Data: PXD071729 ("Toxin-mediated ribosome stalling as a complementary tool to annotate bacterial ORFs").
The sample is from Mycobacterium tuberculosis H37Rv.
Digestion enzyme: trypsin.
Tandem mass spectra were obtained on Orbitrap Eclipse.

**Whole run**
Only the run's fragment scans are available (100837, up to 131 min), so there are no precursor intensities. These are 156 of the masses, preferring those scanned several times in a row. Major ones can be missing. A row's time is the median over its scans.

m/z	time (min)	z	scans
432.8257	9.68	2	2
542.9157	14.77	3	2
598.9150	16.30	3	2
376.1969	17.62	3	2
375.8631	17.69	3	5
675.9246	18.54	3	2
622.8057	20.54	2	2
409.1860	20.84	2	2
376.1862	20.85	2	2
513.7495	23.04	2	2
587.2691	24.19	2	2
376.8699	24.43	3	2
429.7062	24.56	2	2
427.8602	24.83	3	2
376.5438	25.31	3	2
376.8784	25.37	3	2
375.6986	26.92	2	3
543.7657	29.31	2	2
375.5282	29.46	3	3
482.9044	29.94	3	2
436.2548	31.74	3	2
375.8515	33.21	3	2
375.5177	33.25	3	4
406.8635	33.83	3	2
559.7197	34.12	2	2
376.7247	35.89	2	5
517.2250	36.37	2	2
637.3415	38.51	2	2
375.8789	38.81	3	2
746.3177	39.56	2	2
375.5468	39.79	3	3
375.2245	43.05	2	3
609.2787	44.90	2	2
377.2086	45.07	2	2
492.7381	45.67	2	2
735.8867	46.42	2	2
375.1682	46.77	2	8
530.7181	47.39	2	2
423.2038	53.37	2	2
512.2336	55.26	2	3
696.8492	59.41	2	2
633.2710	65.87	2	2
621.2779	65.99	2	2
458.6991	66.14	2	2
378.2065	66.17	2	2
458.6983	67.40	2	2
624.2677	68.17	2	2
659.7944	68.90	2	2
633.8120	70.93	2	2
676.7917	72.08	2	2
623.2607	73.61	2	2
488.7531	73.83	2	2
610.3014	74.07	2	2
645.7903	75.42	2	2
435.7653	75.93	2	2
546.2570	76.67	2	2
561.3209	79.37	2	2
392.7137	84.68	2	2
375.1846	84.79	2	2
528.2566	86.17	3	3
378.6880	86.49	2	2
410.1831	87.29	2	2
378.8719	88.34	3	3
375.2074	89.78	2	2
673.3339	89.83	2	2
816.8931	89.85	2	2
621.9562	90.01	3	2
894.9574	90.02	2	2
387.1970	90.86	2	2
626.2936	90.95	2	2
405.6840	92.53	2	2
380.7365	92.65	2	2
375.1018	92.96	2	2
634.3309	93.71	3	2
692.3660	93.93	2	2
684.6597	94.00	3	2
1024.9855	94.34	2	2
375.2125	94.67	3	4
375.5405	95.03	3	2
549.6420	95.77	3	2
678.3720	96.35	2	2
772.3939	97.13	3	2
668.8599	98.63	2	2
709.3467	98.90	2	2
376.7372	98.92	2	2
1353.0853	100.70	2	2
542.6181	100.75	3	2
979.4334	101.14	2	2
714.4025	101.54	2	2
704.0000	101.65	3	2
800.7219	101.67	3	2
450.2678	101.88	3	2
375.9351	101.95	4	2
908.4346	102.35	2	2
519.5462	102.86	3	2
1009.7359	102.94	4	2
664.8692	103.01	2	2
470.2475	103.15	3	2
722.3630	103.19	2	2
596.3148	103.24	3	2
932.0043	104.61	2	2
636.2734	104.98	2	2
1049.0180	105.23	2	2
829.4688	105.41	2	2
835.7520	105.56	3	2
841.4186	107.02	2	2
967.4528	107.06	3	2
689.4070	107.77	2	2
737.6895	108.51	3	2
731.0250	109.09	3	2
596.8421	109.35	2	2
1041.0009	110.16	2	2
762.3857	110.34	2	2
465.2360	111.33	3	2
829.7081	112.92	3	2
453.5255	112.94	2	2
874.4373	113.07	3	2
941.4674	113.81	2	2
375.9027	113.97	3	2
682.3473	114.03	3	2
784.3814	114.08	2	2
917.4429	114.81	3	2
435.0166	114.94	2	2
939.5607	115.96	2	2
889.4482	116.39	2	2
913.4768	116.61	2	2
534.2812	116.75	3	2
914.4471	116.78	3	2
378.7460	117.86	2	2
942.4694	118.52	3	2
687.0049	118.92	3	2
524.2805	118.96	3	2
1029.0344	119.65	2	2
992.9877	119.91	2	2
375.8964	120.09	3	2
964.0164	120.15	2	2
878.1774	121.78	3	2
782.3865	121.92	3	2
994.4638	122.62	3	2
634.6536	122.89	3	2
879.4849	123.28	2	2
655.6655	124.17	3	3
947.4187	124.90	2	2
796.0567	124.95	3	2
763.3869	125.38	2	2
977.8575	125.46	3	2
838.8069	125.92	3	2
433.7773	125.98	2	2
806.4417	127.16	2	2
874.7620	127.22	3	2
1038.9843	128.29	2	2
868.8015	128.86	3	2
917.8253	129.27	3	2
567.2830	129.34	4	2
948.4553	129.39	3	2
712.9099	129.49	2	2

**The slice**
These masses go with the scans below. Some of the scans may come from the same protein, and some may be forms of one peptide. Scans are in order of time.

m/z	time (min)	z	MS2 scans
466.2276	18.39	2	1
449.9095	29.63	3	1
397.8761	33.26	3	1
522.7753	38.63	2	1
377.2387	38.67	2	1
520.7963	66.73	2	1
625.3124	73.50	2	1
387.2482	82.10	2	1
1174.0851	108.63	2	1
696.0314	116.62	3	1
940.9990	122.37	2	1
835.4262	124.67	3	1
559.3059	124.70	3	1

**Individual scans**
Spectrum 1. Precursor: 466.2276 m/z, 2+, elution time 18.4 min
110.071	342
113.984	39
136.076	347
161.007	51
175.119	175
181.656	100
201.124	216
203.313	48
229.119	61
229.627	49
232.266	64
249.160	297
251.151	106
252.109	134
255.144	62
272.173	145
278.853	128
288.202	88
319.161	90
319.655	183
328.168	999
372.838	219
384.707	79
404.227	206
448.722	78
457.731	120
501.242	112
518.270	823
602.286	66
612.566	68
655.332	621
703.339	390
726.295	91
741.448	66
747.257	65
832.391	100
Possible identities:
1. VETNSEPR: 0.99
Source protein: Uncharacterized protein (Rv0613c, I6Y897)
Marked peaks: 175.119 -> y1+, 272.173 -> y2+, 602.286 -> y5+, 703.339 -> y6+, 229.119 -> b2+, 255.144 -> y2-NH3+, 201.124 -> a2+

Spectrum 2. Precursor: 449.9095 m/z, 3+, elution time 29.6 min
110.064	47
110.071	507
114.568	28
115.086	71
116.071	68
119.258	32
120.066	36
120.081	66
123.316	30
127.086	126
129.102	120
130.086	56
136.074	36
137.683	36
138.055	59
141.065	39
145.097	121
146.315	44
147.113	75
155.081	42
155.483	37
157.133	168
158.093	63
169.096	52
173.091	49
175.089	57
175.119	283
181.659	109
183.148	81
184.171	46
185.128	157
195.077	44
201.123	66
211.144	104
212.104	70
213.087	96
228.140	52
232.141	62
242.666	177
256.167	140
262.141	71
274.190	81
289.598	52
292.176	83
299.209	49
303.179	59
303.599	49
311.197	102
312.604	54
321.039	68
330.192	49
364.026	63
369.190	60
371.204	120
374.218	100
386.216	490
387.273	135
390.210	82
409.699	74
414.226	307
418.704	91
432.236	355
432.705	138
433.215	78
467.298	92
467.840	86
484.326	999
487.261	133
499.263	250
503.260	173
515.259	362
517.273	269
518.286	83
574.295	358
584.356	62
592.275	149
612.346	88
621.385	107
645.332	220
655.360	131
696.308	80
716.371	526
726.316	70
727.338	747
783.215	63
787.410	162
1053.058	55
Possible identities:
1. RAGTEPDHPLVR: 0.99
Source protein: Uncharacterized protein (Rv0613c, I6Y897)
Marked peaks: 175.119 -> y1+, 274.190 -> y2+, 387.273 -> y3+, 484.326 -> y4+, 242.666 -> y4++, 621.385 -> y5+, 311.197 -> y5++, 386.216 -> b4+, 515.259 -> b5+, 727.338 -> b7+, 432.705 -> b8++, 158.093 -> y1-NH3+, 467.298 -> y4-NH3+, 369.190 -> b4-NH3+, 487.261 -> a5+, 110.071 -> immonium H
Likely interfering peptide: LAAAAEAAGR, 2+, precursor 450.75. Ions: 185.128 -> b2+, 232.141 -> y2+, 256.167 -> b3+, 303.179 -> y3+, 374.218 -> y4+, 503.260 -> y5+, 574.295 -> y6+, 645.332 -> y7+, 716.371 -> y8+, 787.410 -> y9+

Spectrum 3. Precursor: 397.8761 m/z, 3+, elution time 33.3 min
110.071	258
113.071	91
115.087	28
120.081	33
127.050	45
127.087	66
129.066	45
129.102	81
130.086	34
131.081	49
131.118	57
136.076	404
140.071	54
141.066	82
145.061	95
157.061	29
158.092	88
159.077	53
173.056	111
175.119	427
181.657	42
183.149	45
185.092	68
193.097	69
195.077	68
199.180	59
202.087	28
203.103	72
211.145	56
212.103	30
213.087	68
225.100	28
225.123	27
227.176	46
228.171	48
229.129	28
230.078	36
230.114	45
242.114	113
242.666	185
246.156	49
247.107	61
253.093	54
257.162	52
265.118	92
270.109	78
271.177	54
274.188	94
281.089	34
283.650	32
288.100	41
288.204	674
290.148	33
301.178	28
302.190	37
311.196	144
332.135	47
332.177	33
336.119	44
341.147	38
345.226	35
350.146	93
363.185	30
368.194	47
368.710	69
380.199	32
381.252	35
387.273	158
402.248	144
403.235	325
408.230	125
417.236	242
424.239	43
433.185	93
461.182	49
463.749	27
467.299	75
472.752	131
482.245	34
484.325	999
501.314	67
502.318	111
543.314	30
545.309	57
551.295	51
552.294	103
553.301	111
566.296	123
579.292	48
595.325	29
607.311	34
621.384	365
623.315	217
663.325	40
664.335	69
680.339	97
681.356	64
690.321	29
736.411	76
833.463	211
Compared with scan 2, this peptide measures about 156.10 Da lighter. Shared peaks include scan 2's y1+, y2+, y3+, y4+, y4++, y5+ and y5++. Shifted by that mass: that scan's b4+ to 230.114 (b3+ here).
Possible identities:
1. AGTEPDHPLVR: 0.99
Source protein: Uncharacterized protein (Rv0613c, I6Y897)
Marked peaks: 175.119 -> y1+, 274.188 -> y2+, 387.273 -> y3+, 484.325 -> y4+, 242.666 -> y4++, 621.384 -> y5+, 311.196 -> y5++, 736.411 -> y6+, 368.710 -> y6++, 833.463 -> y7+, 417.236 -> y7++, 129.066 -> b2+, 230.114 -> b3+, 158.092 -> y1-NH3+, 257.162 -> y2-NH3+, 467.299 -> y4-NH3+, 408.230 -> y7-H2O++, 472.752 -> y8-H2O++, 212.103 -> b3-H2O+, 341.147 -> b4-H2O+, 350.146 -> int(PDH), 110.071 -> immonium H
Likely interfering peptide: DGGYDIR, 2+, precursor 398.19. Ions: 173.056 -> b2+, 230.078 -> b3+, 288.204 -> y2+, 566.296 -> y4+, 623.315 -> y5+, 680.339 -> y6+

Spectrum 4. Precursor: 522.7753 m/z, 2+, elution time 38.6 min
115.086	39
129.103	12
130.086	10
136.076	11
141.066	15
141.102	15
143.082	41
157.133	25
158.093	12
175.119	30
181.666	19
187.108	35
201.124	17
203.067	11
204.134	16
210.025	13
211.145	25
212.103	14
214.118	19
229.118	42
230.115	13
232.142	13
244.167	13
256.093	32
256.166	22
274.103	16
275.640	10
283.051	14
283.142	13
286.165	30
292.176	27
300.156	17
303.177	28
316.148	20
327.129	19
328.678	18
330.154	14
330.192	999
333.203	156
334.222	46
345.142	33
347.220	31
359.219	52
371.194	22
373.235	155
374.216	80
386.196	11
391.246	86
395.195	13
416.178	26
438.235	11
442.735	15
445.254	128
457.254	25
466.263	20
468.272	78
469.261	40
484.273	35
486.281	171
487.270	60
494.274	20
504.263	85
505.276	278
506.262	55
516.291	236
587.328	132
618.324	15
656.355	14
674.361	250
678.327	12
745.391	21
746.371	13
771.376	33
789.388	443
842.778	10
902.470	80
Possible identities:
1. AAIDSAAAAAGR: 0.99
Source protein: Hypothetical oxidoreductase (Rv3093c, O05772)
Marked peaks: 175.119 -> y1+, 232.142 -> y2+, 303.177 -> y3+, 374.216 -> y4+, 445.254 -> y5+, 516.291 -> y6+, 587.328 -> y7+, 674.361 -> y8+, 789.388 -> y9+, 395.195 -> y9++, 902.470 -> y10+, 143.082 -> b2+, 256.166 -> b3+, 371.194 -> b4+, 158.093 -> y1-NH3+, 656.355 -> y8-H2O+, 328.678 -> y8-H2O++, 771.376 -> y9-H2O+, 386.196 -> y9-H2O++, 442.735 -> y10-H2O++, 115.086 -> a2+, 212.103 -> int(SAA-H2O), 214.118 -> int(AAA), 230.115 -> int(SAA), 256.093 -> int(DSA-H2O), 274.103 -> int(DSA), 300.156 -> int(AID), 345.142 -> int(DSAA)

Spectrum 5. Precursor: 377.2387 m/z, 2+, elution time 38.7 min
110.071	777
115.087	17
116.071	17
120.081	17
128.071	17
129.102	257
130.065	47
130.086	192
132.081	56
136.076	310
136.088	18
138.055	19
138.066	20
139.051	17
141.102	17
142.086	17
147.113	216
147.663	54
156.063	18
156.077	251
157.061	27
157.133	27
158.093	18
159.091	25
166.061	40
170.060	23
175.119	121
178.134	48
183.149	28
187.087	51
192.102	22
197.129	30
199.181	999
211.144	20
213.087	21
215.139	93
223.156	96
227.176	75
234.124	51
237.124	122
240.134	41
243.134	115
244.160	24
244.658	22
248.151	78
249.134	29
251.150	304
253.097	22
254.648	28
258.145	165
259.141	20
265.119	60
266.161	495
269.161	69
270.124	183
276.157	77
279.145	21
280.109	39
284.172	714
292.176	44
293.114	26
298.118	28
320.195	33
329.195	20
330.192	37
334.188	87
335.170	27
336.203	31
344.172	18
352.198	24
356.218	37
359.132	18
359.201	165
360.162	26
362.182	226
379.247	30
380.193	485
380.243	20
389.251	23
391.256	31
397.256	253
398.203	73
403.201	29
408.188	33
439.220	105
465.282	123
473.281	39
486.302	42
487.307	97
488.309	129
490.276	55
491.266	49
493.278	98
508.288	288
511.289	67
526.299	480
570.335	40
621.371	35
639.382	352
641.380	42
Possible identities: unknown

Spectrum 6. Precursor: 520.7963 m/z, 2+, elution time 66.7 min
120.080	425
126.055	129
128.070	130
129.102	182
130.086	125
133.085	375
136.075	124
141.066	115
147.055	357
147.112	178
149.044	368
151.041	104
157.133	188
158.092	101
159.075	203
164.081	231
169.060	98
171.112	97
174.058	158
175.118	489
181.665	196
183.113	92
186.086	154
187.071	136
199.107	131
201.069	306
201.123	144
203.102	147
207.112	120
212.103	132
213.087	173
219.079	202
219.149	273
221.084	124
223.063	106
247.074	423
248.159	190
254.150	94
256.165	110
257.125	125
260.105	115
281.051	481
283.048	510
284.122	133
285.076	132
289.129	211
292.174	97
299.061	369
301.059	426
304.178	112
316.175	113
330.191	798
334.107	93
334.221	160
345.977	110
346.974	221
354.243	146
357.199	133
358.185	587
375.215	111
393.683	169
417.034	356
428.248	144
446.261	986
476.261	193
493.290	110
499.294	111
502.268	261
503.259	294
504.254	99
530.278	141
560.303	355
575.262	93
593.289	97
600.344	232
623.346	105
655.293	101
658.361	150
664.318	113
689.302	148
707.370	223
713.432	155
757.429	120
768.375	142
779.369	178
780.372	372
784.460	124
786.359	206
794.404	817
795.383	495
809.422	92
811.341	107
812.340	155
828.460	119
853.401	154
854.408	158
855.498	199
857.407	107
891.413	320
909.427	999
Possible identities:
1. GQAALTGPVAR: 0.90
Source protein: Conserved hypothetical alanine and leucine rich protein (Rv3603c, O06279)
Marked peaks: 175.118 -> y1+, 499.294 -> y5+, 600.344 -> y6+, 713.432 -> y7+, 784.460 -> y8+, 855.498 -> y9+, 428.248 -> y9++, 186.086 -> b2+, 257.125 -> b3+, 169.060 -> b2-NH3+, 158.092 -> a2+
Likely interfering peptide: MDSFNPTTK, 2+, precursor 520.74. Ions: 147.112 -> y1+, 247.074 -> b2+, 248.159 -> y2+, 334.107 -> b3+, 446.261 -> y4+, 560.303 -> y5+, 707.370 -> y6+, 794.404 -> y7+, 909.427 -> y8+

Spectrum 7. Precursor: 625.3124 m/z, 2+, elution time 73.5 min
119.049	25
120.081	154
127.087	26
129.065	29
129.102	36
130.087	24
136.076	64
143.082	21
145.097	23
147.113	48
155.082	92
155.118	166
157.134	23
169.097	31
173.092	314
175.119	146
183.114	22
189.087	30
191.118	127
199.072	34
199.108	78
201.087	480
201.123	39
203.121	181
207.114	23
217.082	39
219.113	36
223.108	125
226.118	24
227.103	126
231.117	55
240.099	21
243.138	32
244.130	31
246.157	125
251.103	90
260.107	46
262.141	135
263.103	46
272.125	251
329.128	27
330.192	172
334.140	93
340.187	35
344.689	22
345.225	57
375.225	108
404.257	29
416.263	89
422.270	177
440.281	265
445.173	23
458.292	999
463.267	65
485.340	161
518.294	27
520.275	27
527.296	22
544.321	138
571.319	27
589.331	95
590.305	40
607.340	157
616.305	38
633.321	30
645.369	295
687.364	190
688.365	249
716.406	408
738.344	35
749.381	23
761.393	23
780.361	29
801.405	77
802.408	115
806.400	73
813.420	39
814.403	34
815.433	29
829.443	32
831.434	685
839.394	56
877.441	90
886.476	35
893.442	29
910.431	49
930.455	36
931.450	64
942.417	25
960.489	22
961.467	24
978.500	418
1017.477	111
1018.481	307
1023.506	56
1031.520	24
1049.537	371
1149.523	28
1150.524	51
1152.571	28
Possible identities:
1. AEAFDATQAVAR: 0.99
Source protein: Uncharacterized protein (Rv0613c, I6Y897)
Marked peaks: 175.119 -> y1+, 246.157 -> y2+, 345.225 -> y3+, 416.263 -> y4+, 544.321 -> y5+, 645.369 -> y6+, 716.406 -> y7+, 831.434 -> y8+, 978.500 -> y9+, 1049.537 -> y10+, 201.087 -> b2+, 272.125 -> b3+, 527.296 -> y5-NH3+, 813.420 -> y8-H2O+, 814.403 -> y8-NH3+, 960.489 -> y9-H2O+, 961.467 -> y9-NH3+, 1031.520 -> y10-H2O+, 173.092 -> a2+, 244.130 -> a3+, 616.305 -> precursor-H2O++, 334.140 -> int(AFD), 120.081 -> immonium F
Likely interfering peptide: VMSENPAC[Carbamidomethyl]IAR, 2+, precursor 624.30. Ions: 231.117 -> b2+, 590.305 -> y5+, 687.364 -> y6+, 801.405 -> y7+, 1017.477 -> y9+

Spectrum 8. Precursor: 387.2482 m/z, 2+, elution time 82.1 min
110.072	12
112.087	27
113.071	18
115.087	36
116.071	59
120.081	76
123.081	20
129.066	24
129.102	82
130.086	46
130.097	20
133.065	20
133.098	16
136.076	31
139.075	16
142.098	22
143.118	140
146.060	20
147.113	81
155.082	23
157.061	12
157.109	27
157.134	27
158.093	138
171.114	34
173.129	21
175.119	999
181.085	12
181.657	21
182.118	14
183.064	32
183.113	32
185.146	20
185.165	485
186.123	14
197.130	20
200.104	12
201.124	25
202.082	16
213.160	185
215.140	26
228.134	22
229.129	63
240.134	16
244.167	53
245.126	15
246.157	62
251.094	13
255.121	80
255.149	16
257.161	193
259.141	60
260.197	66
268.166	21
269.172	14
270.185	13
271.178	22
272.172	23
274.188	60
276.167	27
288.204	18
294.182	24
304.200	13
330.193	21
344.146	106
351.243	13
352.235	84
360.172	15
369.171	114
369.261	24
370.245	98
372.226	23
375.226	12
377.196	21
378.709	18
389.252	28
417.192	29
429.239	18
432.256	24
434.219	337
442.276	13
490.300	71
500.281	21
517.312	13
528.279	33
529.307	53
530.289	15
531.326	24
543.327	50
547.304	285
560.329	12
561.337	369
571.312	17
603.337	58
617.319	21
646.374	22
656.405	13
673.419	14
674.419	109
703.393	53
Possible identities:
1. VLATLTR: 0.99
Source protein: Uncharacterized protein (Rv0613c, I6Y897)
Marked peaks: 175.119 -> y1+, 276.167 -> y2+, 389.252 -> y3+, 490.300 -> y4+, 561.337 -> y5+, 674.419 -> y6+, 213.160 -> b2+, 157.109 -> y1-H2O+, 158.093 -> y1-NH3+, 259.141 -> y2-NH3+, 372.226 -> y3-NH3+, 543.327 -> y5-H2O+, 656.405 -> y6-H2O+, 185.165 -> a2+, 197.130 -> int(TL-H2O), 215.140 -> int(TL), 112.087 -> immonium R-NH3
Likely interfering peptide: AGVIGMAR, 2+, precursor 387.72. Ions: 129.066 -> b2+, 228.134 -> b3+, 246.157 -> y2+, 377.196 -> y3+, 434.219 -> y4+, 547.304 -> y5+, 646.374 -> y6+, 703.393 -> y7+

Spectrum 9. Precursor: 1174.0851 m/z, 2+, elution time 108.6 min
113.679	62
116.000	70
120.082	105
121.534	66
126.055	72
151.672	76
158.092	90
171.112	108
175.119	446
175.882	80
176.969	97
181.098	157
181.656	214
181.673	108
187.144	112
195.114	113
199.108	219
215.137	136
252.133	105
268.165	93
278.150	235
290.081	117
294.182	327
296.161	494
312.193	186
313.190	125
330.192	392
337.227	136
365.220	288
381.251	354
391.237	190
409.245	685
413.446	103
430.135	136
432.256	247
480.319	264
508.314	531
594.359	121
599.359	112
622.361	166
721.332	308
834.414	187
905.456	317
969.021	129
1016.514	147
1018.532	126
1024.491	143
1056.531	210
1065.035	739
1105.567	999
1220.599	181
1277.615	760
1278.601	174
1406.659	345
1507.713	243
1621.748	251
Possible identities:
1. FAPPTLVNTEGDSLAIC[Carbamidomethyl]EASVR: 0.99
Source protein: Uncharacterized protein (Rv0613c, I6Y897)
Marked peaks: 175.119 -> y1+, 432.256 -> y4+, 721.332 -> y6+, 834.414 -> y7+, 905.456 -> y8+, 1018.532 -> y9+, 1105.567 -> y10+, 1220.599 -> y11+, 1277.615 -> y12+, 1406.659 -> y13+, 1507.713 -> y14+, 1621.748 -> y15+, 1016.514 -> y19++, 1065.035 -> y20++, 158.092 -> y1-NH3+, 1056.531 -> y20-NH3++, 171.112 -> int(PT-CO), 181.098 -> int(PT-H2O), 187.144 -> int(TL-CO), 195.114 -> int(PP), 199.108 -> int(PT), 215.137 -> int(TL), 278.150 -> int(PPT-H2O), 290.081 -> int(C[Carbamidomethyl]E), 294.182 -> int(PTL-H2O), 296.161 -> int(PPT), 312.193 -> int(PTL), 409.245 -> int(PPTL), 508.314 -> int(PPTLV), 622.361 -> int(PPTLVN), 120.082 -> immonium F

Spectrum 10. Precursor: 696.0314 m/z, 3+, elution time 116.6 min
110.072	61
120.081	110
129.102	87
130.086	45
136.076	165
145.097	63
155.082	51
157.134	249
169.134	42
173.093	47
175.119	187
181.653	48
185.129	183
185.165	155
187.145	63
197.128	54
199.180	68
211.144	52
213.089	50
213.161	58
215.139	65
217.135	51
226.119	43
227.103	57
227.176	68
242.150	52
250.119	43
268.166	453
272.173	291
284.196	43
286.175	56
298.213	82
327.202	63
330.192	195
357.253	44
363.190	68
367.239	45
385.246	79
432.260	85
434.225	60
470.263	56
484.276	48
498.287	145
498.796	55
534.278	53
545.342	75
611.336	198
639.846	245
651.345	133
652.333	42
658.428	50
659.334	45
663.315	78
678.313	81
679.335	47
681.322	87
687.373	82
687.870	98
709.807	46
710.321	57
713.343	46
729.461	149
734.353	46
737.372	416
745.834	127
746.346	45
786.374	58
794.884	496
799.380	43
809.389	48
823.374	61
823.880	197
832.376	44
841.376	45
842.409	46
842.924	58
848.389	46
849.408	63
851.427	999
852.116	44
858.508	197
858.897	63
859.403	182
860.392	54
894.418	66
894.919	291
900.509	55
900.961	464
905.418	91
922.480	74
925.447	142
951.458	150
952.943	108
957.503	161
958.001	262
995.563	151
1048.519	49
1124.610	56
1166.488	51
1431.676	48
Possible identities:
1. ATLVLDGDTLRVETNSEPR: 0.99
Source protein: Uncharacterized protein (Rv0613c, I6Y897)
Marked peaks: 175.119 -> y1+, 272.173 -> y2+, 832.376 -> y7+, 651.345 -> y11++, 737.372 -> y13++, 794.884 -> y14++, 851.427 -> y15++, 900.961 -> y16++, 957.503 -> y17++, 173.093 -> b2+, 286.175 -> b3+, 385.246 -> b4+, 786.374 -> y14-NH3++, 155.082 -> b2-H2O+, 268.166 -> b3-H2O+, 367.239 -> b4-H2O+, 145.097 -> a2+, 357.253 -> a4+, 958.001 -> y17++ M+1
Likely interfering peptide: LGPEHEALIGTVR, 2+, precursor 696.39. Ions: 432.260 -> y4+, 545.342 -> y5+, 658.428 -> y6+, 663.315 -> b6+, 729.461 -> y7+, 734.353 -> b7+, 858.508 -> y8+, 995.563 -> y9+, 1124.610 -> y10+

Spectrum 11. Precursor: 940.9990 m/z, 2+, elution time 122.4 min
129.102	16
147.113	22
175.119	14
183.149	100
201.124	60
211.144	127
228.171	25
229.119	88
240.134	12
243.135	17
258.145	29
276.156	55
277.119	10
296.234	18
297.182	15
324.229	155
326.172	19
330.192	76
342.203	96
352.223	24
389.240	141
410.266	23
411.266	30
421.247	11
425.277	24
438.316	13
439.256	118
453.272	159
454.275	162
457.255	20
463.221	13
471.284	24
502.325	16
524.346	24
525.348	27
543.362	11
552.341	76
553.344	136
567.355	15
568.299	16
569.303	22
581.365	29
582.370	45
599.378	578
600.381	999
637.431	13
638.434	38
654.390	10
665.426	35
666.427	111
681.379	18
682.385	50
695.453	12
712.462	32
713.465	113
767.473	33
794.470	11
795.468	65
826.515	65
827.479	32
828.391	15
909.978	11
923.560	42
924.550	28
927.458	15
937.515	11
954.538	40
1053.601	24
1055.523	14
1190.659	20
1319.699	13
Possible identities:
1. SVFEVEHVQPGEGVIVR: 0.90
Source protein: Uncharacterized protein (Rv0613c, I6Y897)
Marked peaks: 175.119 -> y1+, 543.362 -> y5+, 954.538 -> y9+, 1053.601 -> y10+, 1190.659 -> y11+, 1319.699 -> y12+, 463.221 -> b4+, 828.391 -> b7+, 927.458 -> b8+, 1055.523 -> b9+, 654.390 -> y6-H2O+, 937.515 -> y9-NH3+

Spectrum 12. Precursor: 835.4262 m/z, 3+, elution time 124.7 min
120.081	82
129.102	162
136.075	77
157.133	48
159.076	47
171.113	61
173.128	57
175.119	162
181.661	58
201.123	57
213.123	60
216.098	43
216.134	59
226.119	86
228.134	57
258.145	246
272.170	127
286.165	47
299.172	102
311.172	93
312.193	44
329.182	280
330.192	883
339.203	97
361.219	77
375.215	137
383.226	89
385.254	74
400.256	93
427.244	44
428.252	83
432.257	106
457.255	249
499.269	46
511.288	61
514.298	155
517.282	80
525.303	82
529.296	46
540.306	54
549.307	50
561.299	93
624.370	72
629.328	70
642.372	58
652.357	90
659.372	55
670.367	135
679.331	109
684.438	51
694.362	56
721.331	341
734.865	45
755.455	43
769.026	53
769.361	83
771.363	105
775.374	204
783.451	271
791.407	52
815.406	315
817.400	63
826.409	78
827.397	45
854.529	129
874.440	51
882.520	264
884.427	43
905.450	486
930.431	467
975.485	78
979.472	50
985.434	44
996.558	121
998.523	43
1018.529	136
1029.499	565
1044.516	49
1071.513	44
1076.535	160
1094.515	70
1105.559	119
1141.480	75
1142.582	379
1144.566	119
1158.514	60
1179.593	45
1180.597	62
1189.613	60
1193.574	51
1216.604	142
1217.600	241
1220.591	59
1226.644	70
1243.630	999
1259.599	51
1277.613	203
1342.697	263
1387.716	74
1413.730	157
Possible identities:
1. RFAPPTLVNTEGDSLAIC[Carbamidomethyl]EASVR at M+1: 0.99
Source protein: Uncharacterized protein (Rv0613c, I6Y897)
Marked peaks: 175.119 -> y1+, 361.219 -> y3+, 432.257 -> y4+, 561.299 -> y5+, 721.331 -> y6+, 905.450 -> y8+, 1018.529 -> y9+, 1105.559 -> y10+, 1220.591 -> y11+, 1277.613 -> y12+, 375.215 -> b3+, 670.367 -> b6+, 783.451 -> b7+, 882.520 -> b8+, 996.558 -> b9+, 549.307 -> b10++, 1226.644 -> b11+, 1259.599 -> y12-H2O+, 286.165 -> b2-H2O+, 652.357 -> b6-H2O+, 383.226 -> b7-H2O++, 540.306 -> b10-H2O++, 734.865 -> b14-NH3++, 791.407 -> b15-NH3++, 642.372 -> a6+, 755.455 -> a7+, 854.529 -> a8+, 258.145 -> int(ASV), 312.193 -> int(PTL), 428.252 -> int(TLVN), 525.303 -> int(PTLVN), 120.081 -> immonium F

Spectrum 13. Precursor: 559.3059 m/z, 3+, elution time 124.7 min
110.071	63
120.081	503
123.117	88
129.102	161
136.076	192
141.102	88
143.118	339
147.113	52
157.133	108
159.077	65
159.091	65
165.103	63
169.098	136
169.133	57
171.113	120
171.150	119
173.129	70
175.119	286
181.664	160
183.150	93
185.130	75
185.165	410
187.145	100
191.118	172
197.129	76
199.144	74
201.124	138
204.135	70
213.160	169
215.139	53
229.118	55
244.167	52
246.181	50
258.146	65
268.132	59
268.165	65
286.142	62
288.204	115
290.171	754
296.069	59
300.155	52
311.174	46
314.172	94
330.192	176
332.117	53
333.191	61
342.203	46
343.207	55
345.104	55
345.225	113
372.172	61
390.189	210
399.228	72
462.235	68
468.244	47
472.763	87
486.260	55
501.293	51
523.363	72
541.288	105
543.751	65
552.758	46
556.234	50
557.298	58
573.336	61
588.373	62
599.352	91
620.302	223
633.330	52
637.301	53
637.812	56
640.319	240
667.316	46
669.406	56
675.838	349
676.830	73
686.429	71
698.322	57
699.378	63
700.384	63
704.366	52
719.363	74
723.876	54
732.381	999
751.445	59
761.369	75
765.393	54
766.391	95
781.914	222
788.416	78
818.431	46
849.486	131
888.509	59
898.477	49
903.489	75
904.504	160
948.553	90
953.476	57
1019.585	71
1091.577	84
Possible identities:
1. IVLAGYDEELLERR: 0.99
Source protein: Uncharacterized protein (Rv0613c, I6Y897)
Marked peaks: 175.119 -> y1+, 686.429 -> y5+, 472.763 -> y7++, 640.319 -> y10++, 675.838 -> y11++, 781.914 -> y13++, 213.160 -> b2+, 669.406 -> y5-NH3+, 599.352 -> b6-H2O+, 185.165 -> a2+, 136.076 -> immonium Y

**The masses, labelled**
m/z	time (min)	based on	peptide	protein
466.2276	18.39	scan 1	VETNSEPR	Uncharacterized protein (I6Y897)
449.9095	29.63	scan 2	RAGTEPDHPLVR	Uncharacterized protein (I6Y897)
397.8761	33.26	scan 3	AGTEPDHPLVR	Uncharacterized protein (I6Y897)
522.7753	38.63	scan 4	AAIDSAAAAAGR	Hypothetical oxidoreductase (O05772)
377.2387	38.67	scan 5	unknown	-
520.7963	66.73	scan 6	GQAALTGPVAR	Conserved hypothetical alanine and leucine rich protein (O06279)
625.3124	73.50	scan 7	AEAFDATQAVAR	Uncharacterized protein (I6Y897)
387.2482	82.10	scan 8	VLATLTR	Uncharacterized protein (I6Y897)
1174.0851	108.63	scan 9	FAPPTLVNTEGDSLAIC[Carbamidomethyl]EASVR	Uncharacterized protein (I6Y897)
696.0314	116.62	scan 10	ATLVLDGDTLRVETNSEPR	Uncharacterized protein (I6Y897)
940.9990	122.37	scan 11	SVFEVEHVQPGEGVIVR	Uncharacterized protein (I6Y897)
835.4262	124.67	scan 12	RFAPPTLVNTEGDSLAIC[Carbamidomethyl]EASVR at M+1	Uncharacterized protein (I6Y897)
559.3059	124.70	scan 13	IVLAGYDEELLERR	Uncharacterized protein (I6Y897)

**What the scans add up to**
- Scans 1, 2, 3, 7, 8, 9, 10, 11, 12 and 13: 10 peptides of Uncharacterized protein (Rv0613c, I6Y897). These scans cover residues 2-13, 116-129, 423-434, 564-580, 653-675, 715-733 and 737-743 of its 855 residues.